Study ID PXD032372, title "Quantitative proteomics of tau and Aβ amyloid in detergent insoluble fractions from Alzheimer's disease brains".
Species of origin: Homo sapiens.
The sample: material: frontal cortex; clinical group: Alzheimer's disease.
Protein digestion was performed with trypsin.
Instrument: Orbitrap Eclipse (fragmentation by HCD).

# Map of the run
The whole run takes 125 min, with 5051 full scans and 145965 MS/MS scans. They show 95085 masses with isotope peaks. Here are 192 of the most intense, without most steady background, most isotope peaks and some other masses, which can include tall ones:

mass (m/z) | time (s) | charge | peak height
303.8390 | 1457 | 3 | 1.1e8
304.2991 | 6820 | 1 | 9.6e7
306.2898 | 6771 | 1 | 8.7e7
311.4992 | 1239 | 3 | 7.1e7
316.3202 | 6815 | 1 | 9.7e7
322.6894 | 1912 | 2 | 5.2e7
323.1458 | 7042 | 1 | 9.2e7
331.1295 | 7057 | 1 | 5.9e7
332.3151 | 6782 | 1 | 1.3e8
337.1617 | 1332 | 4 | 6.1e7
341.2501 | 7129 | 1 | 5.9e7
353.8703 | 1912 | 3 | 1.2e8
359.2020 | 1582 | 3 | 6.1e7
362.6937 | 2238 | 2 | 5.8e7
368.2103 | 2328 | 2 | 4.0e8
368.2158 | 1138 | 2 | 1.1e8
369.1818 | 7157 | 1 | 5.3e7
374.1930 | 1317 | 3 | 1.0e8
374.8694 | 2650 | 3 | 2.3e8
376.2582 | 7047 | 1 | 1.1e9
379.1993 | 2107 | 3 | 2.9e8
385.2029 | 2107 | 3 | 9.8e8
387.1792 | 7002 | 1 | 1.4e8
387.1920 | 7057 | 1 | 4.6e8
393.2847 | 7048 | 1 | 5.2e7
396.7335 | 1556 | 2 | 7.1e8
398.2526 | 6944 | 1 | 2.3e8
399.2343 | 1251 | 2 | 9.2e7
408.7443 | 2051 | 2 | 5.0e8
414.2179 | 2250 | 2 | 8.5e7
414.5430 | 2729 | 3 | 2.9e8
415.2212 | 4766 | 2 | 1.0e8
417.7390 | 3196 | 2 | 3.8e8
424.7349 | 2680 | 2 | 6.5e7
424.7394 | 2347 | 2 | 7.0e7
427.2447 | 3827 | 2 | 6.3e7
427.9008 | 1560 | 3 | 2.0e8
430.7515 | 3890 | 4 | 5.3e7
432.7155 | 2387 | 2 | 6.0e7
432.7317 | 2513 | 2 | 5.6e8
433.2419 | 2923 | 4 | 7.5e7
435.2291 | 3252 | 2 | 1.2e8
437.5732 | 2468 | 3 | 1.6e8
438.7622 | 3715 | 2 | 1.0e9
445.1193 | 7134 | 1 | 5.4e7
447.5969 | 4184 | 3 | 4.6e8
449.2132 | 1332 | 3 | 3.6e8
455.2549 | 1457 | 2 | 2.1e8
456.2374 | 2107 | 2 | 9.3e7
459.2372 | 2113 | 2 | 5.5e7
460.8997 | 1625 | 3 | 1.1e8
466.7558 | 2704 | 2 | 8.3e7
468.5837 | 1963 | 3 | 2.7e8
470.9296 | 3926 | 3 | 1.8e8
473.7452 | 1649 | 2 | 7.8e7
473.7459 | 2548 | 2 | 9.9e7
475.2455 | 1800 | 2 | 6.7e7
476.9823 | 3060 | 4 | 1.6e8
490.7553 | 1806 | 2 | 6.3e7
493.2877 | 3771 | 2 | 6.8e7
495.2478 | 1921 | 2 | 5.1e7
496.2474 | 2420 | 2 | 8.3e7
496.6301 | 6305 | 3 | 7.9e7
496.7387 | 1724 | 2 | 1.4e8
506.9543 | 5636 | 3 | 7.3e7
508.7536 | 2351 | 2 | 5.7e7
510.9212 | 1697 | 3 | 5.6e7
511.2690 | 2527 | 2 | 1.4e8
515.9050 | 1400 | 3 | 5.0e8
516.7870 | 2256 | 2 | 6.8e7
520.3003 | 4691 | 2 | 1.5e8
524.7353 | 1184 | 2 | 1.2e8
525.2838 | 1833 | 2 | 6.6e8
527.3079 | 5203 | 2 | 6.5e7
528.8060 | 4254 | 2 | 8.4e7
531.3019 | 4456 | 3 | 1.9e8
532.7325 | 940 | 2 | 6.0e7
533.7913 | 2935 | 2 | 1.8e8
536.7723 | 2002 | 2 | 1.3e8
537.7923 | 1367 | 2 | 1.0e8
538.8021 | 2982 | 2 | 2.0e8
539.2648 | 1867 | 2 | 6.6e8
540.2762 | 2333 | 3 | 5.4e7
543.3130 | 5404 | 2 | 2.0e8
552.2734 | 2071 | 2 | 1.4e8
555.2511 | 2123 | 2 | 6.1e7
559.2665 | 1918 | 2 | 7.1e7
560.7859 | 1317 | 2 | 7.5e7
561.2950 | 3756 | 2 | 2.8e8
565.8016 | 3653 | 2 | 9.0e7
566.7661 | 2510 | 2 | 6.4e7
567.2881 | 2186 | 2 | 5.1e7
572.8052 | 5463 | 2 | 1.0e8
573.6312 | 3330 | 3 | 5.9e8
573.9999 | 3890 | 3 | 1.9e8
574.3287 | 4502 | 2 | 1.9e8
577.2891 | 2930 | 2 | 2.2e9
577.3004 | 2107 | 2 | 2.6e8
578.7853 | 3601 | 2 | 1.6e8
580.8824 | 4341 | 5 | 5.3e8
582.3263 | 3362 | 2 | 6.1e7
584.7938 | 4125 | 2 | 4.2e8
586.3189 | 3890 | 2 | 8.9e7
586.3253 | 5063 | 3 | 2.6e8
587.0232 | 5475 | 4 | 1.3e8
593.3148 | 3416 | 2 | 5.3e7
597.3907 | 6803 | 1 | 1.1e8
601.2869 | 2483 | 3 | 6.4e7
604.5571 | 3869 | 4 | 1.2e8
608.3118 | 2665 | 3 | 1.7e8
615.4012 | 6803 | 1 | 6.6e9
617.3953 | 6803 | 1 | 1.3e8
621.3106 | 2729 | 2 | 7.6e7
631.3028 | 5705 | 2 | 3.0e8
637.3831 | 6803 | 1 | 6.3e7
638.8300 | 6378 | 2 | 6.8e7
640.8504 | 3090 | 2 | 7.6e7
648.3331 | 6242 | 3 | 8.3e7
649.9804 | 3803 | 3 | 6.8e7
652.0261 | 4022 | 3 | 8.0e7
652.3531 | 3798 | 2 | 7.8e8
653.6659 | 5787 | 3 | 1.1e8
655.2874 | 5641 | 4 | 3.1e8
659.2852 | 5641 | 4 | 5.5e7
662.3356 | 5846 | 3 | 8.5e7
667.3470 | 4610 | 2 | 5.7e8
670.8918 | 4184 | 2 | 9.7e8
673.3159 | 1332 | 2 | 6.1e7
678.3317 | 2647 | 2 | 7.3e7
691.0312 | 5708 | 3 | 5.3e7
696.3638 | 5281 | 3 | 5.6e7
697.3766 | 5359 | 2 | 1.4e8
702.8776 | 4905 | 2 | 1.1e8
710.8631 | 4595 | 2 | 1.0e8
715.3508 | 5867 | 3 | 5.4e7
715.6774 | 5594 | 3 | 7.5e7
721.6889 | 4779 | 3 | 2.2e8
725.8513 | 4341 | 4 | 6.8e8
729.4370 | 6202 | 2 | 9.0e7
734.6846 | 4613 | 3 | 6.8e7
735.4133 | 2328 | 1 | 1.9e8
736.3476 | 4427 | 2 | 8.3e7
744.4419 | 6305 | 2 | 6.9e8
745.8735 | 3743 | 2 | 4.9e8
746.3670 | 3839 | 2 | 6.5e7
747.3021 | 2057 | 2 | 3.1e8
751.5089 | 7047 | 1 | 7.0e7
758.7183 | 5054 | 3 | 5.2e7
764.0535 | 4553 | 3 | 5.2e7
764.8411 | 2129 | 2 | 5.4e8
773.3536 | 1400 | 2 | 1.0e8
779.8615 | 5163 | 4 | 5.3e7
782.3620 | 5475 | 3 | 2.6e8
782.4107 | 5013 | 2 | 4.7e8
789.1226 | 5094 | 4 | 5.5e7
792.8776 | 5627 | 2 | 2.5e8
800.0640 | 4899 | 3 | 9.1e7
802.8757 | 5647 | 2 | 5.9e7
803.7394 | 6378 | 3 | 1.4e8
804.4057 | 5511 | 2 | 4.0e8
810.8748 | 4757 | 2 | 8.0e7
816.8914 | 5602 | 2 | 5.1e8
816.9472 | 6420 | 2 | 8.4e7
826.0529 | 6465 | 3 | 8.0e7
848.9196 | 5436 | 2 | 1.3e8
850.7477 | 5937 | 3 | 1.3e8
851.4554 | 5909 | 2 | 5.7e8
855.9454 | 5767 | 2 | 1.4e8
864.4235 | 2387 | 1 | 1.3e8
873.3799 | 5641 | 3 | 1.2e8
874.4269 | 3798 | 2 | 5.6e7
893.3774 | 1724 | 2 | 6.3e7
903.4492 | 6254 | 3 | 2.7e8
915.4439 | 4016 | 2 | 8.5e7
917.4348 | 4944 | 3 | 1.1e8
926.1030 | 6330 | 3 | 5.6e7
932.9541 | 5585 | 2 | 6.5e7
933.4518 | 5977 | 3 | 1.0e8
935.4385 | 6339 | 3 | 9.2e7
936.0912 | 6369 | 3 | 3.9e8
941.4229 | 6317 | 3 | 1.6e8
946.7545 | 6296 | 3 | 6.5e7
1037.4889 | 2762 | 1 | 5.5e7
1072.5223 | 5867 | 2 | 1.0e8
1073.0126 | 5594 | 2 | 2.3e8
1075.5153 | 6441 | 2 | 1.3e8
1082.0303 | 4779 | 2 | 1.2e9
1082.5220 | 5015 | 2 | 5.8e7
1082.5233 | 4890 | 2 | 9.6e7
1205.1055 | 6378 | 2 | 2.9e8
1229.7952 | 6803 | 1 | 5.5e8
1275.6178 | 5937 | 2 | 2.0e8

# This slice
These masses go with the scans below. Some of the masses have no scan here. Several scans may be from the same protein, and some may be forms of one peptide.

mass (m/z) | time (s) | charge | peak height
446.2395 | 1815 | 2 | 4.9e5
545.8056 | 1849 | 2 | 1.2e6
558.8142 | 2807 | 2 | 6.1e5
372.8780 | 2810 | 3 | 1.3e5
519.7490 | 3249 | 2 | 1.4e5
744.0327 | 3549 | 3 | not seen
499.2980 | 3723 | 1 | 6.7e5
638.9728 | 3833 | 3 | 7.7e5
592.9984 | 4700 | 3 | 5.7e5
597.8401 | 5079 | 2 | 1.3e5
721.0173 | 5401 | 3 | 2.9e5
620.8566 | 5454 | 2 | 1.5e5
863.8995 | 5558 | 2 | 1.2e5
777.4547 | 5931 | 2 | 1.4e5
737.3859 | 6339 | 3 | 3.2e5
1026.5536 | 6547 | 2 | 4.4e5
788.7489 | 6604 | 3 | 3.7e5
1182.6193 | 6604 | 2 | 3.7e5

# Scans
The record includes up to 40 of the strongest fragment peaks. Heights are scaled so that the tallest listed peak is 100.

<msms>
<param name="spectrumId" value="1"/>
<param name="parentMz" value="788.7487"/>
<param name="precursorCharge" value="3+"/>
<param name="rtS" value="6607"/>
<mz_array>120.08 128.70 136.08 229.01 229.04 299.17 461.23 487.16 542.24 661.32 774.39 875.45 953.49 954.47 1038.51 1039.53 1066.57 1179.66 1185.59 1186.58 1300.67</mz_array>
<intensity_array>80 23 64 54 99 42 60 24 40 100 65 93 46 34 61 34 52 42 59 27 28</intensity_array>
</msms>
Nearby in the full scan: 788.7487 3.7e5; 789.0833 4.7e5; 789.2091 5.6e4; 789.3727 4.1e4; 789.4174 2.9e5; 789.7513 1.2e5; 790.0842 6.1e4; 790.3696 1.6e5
Call: QGLLPSLEDLLFYTIAEGQEK
Assignment confidence: strong
From: Glutaminase kidney isoform, mitochondrial (GLS, O94925)
Marked peaks: 661.32 (y6); 875.45 (y8); 120.08 (immonium F); 774.39 (y7); 136.08 (immonium Y); 1038.51 (y9); 461.23 (y4); 1185.59 (y10); 1066.57 (b10); 953.49 (b9); 1179.66 (b11); 299.17 (b3); 542.24 (int(PSLED))

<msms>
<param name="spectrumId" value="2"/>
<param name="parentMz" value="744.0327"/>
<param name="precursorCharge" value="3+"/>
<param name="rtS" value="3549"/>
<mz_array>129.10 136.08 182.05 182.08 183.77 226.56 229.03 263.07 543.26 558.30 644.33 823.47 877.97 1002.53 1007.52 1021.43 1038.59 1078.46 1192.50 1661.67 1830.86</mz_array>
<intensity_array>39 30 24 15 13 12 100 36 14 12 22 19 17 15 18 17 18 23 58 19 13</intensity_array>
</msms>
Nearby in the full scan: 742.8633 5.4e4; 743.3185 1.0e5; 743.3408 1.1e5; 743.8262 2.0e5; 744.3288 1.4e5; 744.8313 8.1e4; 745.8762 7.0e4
Call: DM(+15.99)VNVC(+57.02)ETNLSKPNPPSLAK
Assignment confidence: weak
From: Protein mono-ADP-ribosyltransferase PARP4 (PARP4, Q9UKK3), if the peptide is right
Marked peaks: 1192.50 (b10); 129.10 (y1-H2O); 263.07 (b2); 823.47 (y8); 1038.59 (y10); 877.97 (y16^2)

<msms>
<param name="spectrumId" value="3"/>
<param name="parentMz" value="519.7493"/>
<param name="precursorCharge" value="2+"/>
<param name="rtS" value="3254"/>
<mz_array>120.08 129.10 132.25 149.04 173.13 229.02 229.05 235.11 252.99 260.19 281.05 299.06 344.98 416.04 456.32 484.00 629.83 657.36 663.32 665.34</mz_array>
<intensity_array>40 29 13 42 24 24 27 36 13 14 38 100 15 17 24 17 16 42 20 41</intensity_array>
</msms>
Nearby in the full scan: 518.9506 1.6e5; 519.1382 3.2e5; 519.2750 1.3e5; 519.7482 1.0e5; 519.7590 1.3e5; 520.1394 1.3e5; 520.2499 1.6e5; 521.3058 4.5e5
Call: FSM(+15.99)PGDQIK
Assignment confidence: strong
From: Protein mono-ADP-ribosyltransferase PARP4 (PARP4, Q9UKK3)
Marked peaks: 657.36 (y6); 120.08 (immonium F); 235.11 (b2); 129.10 (y1-H2O); 260.19 (y2)

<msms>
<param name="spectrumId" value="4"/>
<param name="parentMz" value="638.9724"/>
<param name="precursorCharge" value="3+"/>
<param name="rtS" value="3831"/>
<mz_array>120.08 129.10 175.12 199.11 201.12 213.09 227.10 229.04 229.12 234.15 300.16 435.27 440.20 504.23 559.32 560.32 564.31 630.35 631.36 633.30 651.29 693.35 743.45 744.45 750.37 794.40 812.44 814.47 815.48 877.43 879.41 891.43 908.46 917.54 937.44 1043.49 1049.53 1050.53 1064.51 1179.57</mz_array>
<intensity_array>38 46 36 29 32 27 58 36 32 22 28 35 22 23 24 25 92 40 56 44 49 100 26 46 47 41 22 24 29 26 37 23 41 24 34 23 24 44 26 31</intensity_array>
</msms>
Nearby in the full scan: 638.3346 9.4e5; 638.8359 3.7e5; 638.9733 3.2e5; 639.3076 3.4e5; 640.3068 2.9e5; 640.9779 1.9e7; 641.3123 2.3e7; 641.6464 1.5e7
Call: C(+39.99)KIEHVEQNTEEFLR
Assignment confidence: moderate
From: Protein mono-ADP-ribosyltransferase PARP4 (PARP4, Q9UKK3), if the peptide is right
Marked peaks: 693.35 (y5); 564.31 (y4); 651.29 (b5); 750.37 (b6); 633.30 (parent-NH3^3); 794.40 (y6); 908.46 (y7); 120.08 (immonium F); 879.41 (b7); 175.12 (y1); 435.27 (y3); 229.12 (int(VE)); 201.12 (int(VE-CO)); 877.43 (y14-H2O^2); 891.43 (y7-NH3); 504.23 (b8^2); 440.20 (b7^2)

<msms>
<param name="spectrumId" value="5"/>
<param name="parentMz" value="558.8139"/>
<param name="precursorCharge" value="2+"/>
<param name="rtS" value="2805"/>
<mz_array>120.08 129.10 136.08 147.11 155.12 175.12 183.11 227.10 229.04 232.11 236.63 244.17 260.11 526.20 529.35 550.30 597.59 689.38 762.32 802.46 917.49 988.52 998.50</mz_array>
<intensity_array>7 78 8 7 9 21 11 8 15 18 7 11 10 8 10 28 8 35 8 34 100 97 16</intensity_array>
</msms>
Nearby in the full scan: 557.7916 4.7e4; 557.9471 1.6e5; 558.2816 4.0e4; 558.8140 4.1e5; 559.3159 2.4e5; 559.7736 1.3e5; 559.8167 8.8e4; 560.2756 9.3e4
Call: KADLC(+57.02)QLIR
Assignment confidence: very strong
From: Protein mono-ADP-ribosyltransferase PARP4 (PARP4, Q9UKK3)
Marked peaks: 917.49 (y7); 988.52 (y8); 689.38 (y5); 802.46 (y6); 550.30 (parent-NH3^2); 175.12 (y1); 183.11 (b2-NH3); 529.35 (y4)

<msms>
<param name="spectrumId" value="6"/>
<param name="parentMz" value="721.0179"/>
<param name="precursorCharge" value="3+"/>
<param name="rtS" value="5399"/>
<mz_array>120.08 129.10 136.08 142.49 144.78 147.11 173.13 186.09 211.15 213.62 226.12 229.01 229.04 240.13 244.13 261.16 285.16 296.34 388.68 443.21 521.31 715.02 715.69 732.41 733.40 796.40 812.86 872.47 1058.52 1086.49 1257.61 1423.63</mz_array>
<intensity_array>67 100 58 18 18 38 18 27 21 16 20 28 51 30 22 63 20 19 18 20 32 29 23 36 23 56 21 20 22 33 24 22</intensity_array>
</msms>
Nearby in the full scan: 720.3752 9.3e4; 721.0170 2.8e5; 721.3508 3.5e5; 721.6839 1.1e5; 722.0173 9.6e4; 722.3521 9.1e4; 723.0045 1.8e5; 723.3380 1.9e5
Call: QGVNNAEKFDYVM(+15.99)QFLNK
Assignment confidence: strong
From: Glutaminase kidney isoform, mitochondrial (GLS, O94925)
Marked peaks: 129.10 (y1-H2O); 120.08 (immonium F); 261.16 (y2); 136.08 (immonium Y); 796.40 (y6); 147.11 (y1); 732.41 (y6-CH4SO); 1086.49 (b10-NH3); 521.31 (y4); 715.02 (parent-H2O^3); 186.09 (b2); 244.13 (y2-NH3); 1058.52 (y8); 285.16 (b3)

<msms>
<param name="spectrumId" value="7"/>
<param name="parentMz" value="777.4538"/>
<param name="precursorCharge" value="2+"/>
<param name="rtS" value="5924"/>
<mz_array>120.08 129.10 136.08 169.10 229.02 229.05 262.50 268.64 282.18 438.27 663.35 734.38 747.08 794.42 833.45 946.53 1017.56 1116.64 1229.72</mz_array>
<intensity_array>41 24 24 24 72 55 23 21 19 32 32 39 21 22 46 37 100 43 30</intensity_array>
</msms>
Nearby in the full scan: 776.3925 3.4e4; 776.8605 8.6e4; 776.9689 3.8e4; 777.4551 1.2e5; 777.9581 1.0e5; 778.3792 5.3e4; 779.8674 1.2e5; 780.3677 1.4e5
Call: GVPALVALVASSQSVR
Assignment confidence: strong
From: Splicing regulator ARVCF (ARVCF, O00192)
Marked peaks: 1017.56 (y10); 833.45 (y8); 1116.64 (y11); 734.38 (y7); 946.53 (y9); 663.35 (y6); 438.27 (b5); 1229.72 (y12); 169.10 (int(PA)); 129.10 (a2); 282.18 (int(PAL))

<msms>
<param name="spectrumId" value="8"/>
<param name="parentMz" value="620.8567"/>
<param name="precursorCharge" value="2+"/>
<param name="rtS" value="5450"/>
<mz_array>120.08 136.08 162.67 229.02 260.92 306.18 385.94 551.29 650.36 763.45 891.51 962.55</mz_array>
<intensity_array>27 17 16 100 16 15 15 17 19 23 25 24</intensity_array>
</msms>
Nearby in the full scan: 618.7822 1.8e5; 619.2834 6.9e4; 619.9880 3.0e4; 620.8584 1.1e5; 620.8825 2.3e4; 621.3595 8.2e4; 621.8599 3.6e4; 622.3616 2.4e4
Call: SVQHVVLQALF
Assignment confidence: very strong
From: Tyrosine-protein phosphatase non-receptor type 9 (PTPN9, P43378)
Marked peaks: 120.08 (immonium F); 891.51 (b8); 962.55 (b9); 763.45 (b7); 650.36 (b6); 551.29 (b5)

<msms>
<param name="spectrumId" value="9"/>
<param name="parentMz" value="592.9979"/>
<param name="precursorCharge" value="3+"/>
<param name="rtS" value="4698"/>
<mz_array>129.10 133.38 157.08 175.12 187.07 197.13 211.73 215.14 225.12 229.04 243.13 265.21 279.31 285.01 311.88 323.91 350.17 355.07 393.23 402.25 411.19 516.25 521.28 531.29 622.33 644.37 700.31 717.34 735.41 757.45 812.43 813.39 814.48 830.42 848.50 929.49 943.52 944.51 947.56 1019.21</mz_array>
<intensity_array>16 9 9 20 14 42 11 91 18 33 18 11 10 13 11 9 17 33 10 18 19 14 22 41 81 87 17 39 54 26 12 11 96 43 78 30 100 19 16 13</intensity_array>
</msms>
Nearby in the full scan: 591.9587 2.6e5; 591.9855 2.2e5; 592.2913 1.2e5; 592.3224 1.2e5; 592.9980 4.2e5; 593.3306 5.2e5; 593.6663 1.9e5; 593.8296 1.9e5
Call: KC(+57.02)VQSNIVLLTQAFR
Assignment confidence: very strong
From: Glutaminase kidney isoform, mitochondrial (GLS, O94925)
Marked peaks: 622.33 (y5); 848.50 (y7); 735.41 (y6); 830.42 (b7); 717.34 (b6); 929.49 (b8); 521.28 (y4); 175.12 (y1); 350.17 (b6-H2O^2); 700.31 (b6-NH3); 947.56 (y8); 516.25 (b4); 813.39 (b7-NH3); 393.23 (y3)

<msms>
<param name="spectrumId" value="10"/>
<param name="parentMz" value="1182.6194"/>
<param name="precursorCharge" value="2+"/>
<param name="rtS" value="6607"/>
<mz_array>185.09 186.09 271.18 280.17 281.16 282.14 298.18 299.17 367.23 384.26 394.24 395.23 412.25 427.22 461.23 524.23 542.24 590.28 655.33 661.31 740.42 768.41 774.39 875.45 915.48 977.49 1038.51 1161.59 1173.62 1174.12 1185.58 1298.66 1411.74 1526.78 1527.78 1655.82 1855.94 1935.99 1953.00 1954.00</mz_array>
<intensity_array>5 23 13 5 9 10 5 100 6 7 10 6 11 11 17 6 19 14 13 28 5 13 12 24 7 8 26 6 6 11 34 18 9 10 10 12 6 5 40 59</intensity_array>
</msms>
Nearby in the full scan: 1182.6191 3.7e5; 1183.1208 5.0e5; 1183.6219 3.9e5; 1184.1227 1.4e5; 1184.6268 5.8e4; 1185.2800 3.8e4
The same neutral mass as scan 1, in a different charge state and at about the same time. The peaks in common include scan 1's b3, y4, y6, y7, y8, y9 and y10.
Call: QGLLPSLEDLLFYTIAEGQEK
Assignment confidence: very strong
From: Glutaminase kidney isoform, mitochondrial (GLS, O94925)
Marked peaks: 299.17 (b3); 1954.00 (y17 isotope); 1953.00 (y17); 1185.58 (y10); 661.31 (y6); 1038.51 (y9); 875.45 (y8); 186.09 (b2); 542.24 (int(PSLED)); 1298.66 (y11); 461.23 (y4); 590.28 (y5); 655.33 (int(PSLEDL)); 271.18 (a3); 774.39 (y7); 1655.82 (y14); 412.25 (b4); 1174.12 (parent-H2O^2 isotope); 427.22 (int(PSLE)); 1527.78 (y13 isotope); 1526.78 (y13); 394.24 (b4-H2O); 282.14 (b3-NH3); 281.16 (b3-H2O); 1411.74 (y12); 384.26 (a4); 1855.94 (y16); 1173.62 (parent-H2O^2); 395.23 (b4-NH3); 185.09 (int(PS)); 280.17 (int(LPS-H2O)); 298.18 (int(LPS))

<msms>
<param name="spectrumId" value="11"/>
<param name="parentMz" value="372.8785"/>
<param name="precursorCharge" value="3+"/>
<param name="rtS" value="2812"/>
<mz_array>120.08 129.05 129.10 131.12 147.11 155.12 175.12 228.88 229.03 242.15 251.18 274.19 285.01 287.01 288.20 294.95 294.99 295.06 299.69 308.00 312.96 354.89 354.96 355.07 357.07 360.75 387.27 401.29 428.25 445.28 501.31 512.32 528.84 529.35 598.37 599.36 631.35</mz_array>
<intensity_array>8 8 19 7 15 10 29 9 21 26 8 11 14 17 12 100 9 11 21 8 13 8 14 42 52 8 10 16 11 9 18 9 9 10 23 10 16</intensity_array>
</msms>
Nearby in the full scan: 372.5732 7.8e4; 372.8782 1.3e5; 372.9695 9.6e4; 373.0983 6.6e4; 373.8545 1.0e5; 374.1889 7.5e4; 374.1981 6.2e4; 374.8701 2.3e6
Call: KADLC(+57.02)QLIR
Assignment confidence: strong
From: Protein mono-ADP-ribosyltransferase PARP4 (PARP4, Q9UKK3)
Marked peaks: 175.12 (y1); 401.29 (y3); 288.20 (y2); 428.25 (b4); 529.35 (y4); 512.32 (y4-NH3)

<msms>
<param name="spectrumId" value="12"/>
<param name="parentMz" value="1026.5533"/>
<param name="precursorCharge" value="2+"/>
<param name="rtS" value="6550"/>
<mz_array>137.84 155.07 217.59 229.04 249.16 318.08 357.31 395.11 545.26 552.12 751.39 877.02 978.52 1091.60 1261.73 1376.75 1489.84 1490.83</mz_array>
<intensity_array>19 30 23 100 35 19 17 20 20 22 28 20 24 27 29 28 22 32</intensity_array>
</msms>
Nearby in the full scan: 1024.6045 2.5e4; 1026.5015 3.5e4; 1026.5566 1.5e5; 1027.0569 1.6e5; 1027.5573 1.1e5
Call: YLASGAIDGIINIFDIATGK
Assignment confidence: strong
From: Superkiller complex protein 8 (SKIC8, Q9GZS3)
Marked peaks: 249.16 (a2); 1490.83 (y14 isotope); 1261.73 (y12); 751.39 (y7); 1376.75 (y13); 1091.60 (y10); 978.52 (y9); 1489.84 (y14); 545.26 (b6-H2O)

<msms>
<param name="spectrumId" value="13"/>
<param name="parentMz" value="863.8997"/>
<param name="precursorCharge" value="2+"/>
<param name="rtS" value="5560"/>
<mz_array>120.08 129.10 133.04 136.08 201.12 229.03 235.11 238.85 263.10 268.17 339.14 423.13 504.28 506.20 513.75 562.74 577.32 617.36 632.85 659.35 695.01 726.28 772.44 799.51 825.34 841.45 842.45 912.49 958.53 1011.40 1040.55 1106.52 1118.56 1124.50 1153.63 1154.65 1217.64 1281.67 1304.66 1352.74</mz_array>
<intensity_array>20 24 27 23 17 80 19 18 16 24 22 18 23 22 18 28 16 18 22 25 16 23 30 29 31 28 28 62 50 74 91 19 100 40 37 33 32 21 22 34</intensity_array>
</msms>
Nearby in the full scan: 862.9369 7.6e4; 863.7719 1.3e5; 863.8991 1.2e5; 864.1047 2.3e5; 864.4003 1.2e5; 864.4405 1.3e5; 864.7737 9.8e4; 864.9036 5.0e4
Call: DFC(+57.02)SVC(+57.02)SVLQENLR
Assignment confidence: very strong
From: E3 ubiquitin-protein ligase RNF34 (RNF34, Q969K3)
Marked peaks: 1118.56 (y9); 958.53 (y8); 1217.64 (y10); 772.44 (y6); 133.04 (immonium C(cam)); 659.35 (y5); 1304.66 (y11); 120.08 (immonium F); 235.11 (a2); 423.13 (b3); 263.10 (b2)
Probable co-eluting peptide: SNHEEEVADLLAQIQASHITVER (3+), giving 339.14 (b3); 504.28 (y4); 617.36 (y5); 825.34 (b7); 912.49 (y8); 1011.40 (b9); 1040.55 (y9); 1153.63 (y10); 1352.74 (y12)

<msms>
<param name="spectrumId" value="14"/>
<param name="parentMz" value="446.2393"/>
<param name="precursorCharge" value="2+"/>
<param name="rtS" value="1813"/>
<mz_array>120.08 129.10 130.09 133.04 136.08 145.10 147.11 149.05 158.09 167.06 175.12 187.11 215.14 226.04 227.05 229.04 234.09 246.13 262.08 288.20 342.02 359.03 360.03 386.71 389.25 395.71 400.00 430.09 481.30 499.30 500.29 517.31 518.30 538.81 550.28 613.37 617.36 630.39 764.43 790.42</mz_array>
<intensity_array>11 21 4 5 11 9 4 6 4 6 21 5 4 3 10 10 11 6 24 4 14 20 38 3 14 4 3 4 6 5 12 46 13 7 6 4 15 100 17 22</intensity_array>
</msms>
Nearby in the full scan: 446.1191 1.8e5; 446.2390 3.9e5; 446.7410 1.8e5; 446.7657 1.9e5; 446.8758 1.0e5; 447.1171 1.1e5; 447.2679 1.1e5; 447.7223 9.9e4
Call: M(+15.99)NLQTLR
Assignment confidence: very strong
From: HLA class I histocompatibility antigen, alpha chain G (HLA-G, P17693)
Marked peaks: 630.39 (y5); 517.31 (y4); 262.08 (b2); 175.12 (y1); 389.25 (y3); 500.29 (y4-NH3); 234.09 (a2); 499.30 (y4-H2O); 158.09 (y1-NH3); 215.14 (int(TL)); 288.20 (y2); 613.37 (y5-NH3)

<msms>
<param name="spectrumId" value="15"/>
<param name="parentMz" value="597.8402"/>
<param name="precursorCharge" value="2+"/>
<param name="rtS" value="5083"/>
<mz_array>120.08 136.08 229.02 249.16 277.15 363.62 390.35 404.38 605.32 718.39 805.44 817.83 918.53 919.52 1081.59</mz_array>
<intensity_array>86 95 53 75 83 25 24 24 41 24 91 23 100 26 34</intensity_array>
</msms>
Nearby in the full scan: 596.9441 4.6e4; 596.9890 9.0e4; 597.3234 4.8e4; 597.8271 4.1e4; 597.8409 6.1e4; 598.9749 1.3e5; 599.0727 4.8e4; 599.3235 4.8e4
Call: LYLSLLTESR
Assignment confidence: strong
From: Splicing regulator ARVCF (ARVCF, O00192)
Marked peaks: 918.53 (y8); 136.08 (immonium Y); 805.44 (y7); 277.15 (b2); 249.16 (a2); 605.32 (y5); 1081.59 (y9)

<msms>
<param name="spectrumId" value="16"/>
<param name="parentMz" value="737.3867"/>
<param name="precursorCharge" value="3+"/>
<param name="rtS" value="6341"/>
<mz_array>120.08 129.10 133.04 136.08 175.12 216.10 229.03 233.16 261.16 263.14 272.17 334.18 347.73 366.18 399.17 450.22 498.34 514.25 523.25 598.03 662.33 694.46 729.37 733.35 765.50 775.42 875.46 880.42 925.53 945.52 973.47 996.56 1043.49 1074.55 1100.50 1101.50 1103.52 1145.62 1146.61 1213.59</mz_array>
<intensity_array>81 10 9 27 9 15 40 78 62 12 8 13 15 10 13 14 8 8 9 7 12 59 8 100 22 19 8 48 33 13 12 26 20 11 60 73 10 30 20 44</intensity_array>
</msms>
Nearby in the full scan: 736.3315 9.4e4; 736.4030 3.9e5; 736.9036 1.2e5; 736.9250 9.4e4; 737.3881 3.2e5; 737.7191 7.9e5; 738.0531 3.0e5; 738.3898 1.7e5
Call: DLHFPESFAGIAC(+57.02)APVLLPR
Assignment confidence: strong
From: Kelch-like protein 26 (KLHL26, Q53HC5)
Marked peaks: 120.08 (immonium F); 1101.50 (b10); 694.46 (y6); 925.53 (y8); 996.56 (y9); 765.50 (y7); 347.73 (y6^2); 366.18 (b3); 175.12 (y1); 133.04 (immonium C(cam)); 272.17 (y2); 498.34 (y4)

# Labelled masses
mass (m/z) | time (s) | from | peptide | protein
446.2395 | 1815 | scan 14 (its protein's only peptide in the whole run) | M(+15.99)NLQTLR | HLA-G (rests on one peptide)
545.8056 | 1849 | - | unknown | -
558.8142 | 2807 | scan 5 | KADLC(+57.02)QLIR | PARP4
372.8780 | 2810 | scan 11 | KADLC(+57.02)QLIR | PARP4
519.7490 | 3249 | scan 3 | FSM(+15.99)PGDQIK | PARP4
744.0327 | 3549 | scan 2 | DM(+15.99)VNVC(+57.02)ETNLSKPNPPSLAK (uncertain) | PARP4, if the peptide is right
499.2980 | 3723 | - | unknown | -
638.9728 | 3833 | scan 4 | C(+39.99)KIEHVEQNTEEFLR (uncertain) | PARP4, if the peptide is right
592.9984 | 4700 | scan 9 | KC(+57.02)VQSNIVLLTQAFR | GLS
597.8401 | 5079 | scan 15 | LYLSLLTESR | ARVCF
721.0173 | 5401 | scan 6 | QGVNNAEKFDYVM(+15.99)QFLNK | GLS
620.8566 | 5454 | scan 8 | SVQHVVLQALF | PTPN9
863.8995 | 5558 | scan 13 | DFC(+57.02)SVC(+57.02)SVLQENLR | RNF34
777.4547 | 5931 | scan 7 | GVPALVALVASSQSVR | ARVCF
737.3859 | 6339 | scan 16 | DLHFPESFAGIAC(+57.02)APVLLPR | KLHL26
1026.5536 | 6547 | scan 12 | YLASGAIDGIINIFDIATGK | SKIC8
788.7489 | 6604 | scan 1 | QGLLPSLEDLLFYTIAEGQEK | GLS
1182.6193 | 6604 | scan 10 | QGLLPSLEDLLFYTIAEGQEK | GLS

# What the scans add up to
- Scans 1, 6, 9 and 10: 3 peptides of Glutaminase kidney isoform, mitochondrial (GLS, O94925). These scans cover residues 133-153, 202-216 and 347-364 of its 669 residues.
- Scans 3, 5 and 11: 2 peptides of Protein mono-ADP-ribosyltransferase PARP4 (PARP4, Q9UKK3). These scans cover residues 346-354 and 564-572 of its 1724 residues. Scans 2 and 4 may belong here too.
- Scans 7 and 15: 2 peptides of Splicing regulator ARVCF (ARVCF, O00192). These scans cover residues 666-675 and 802-817 of its 962 residues.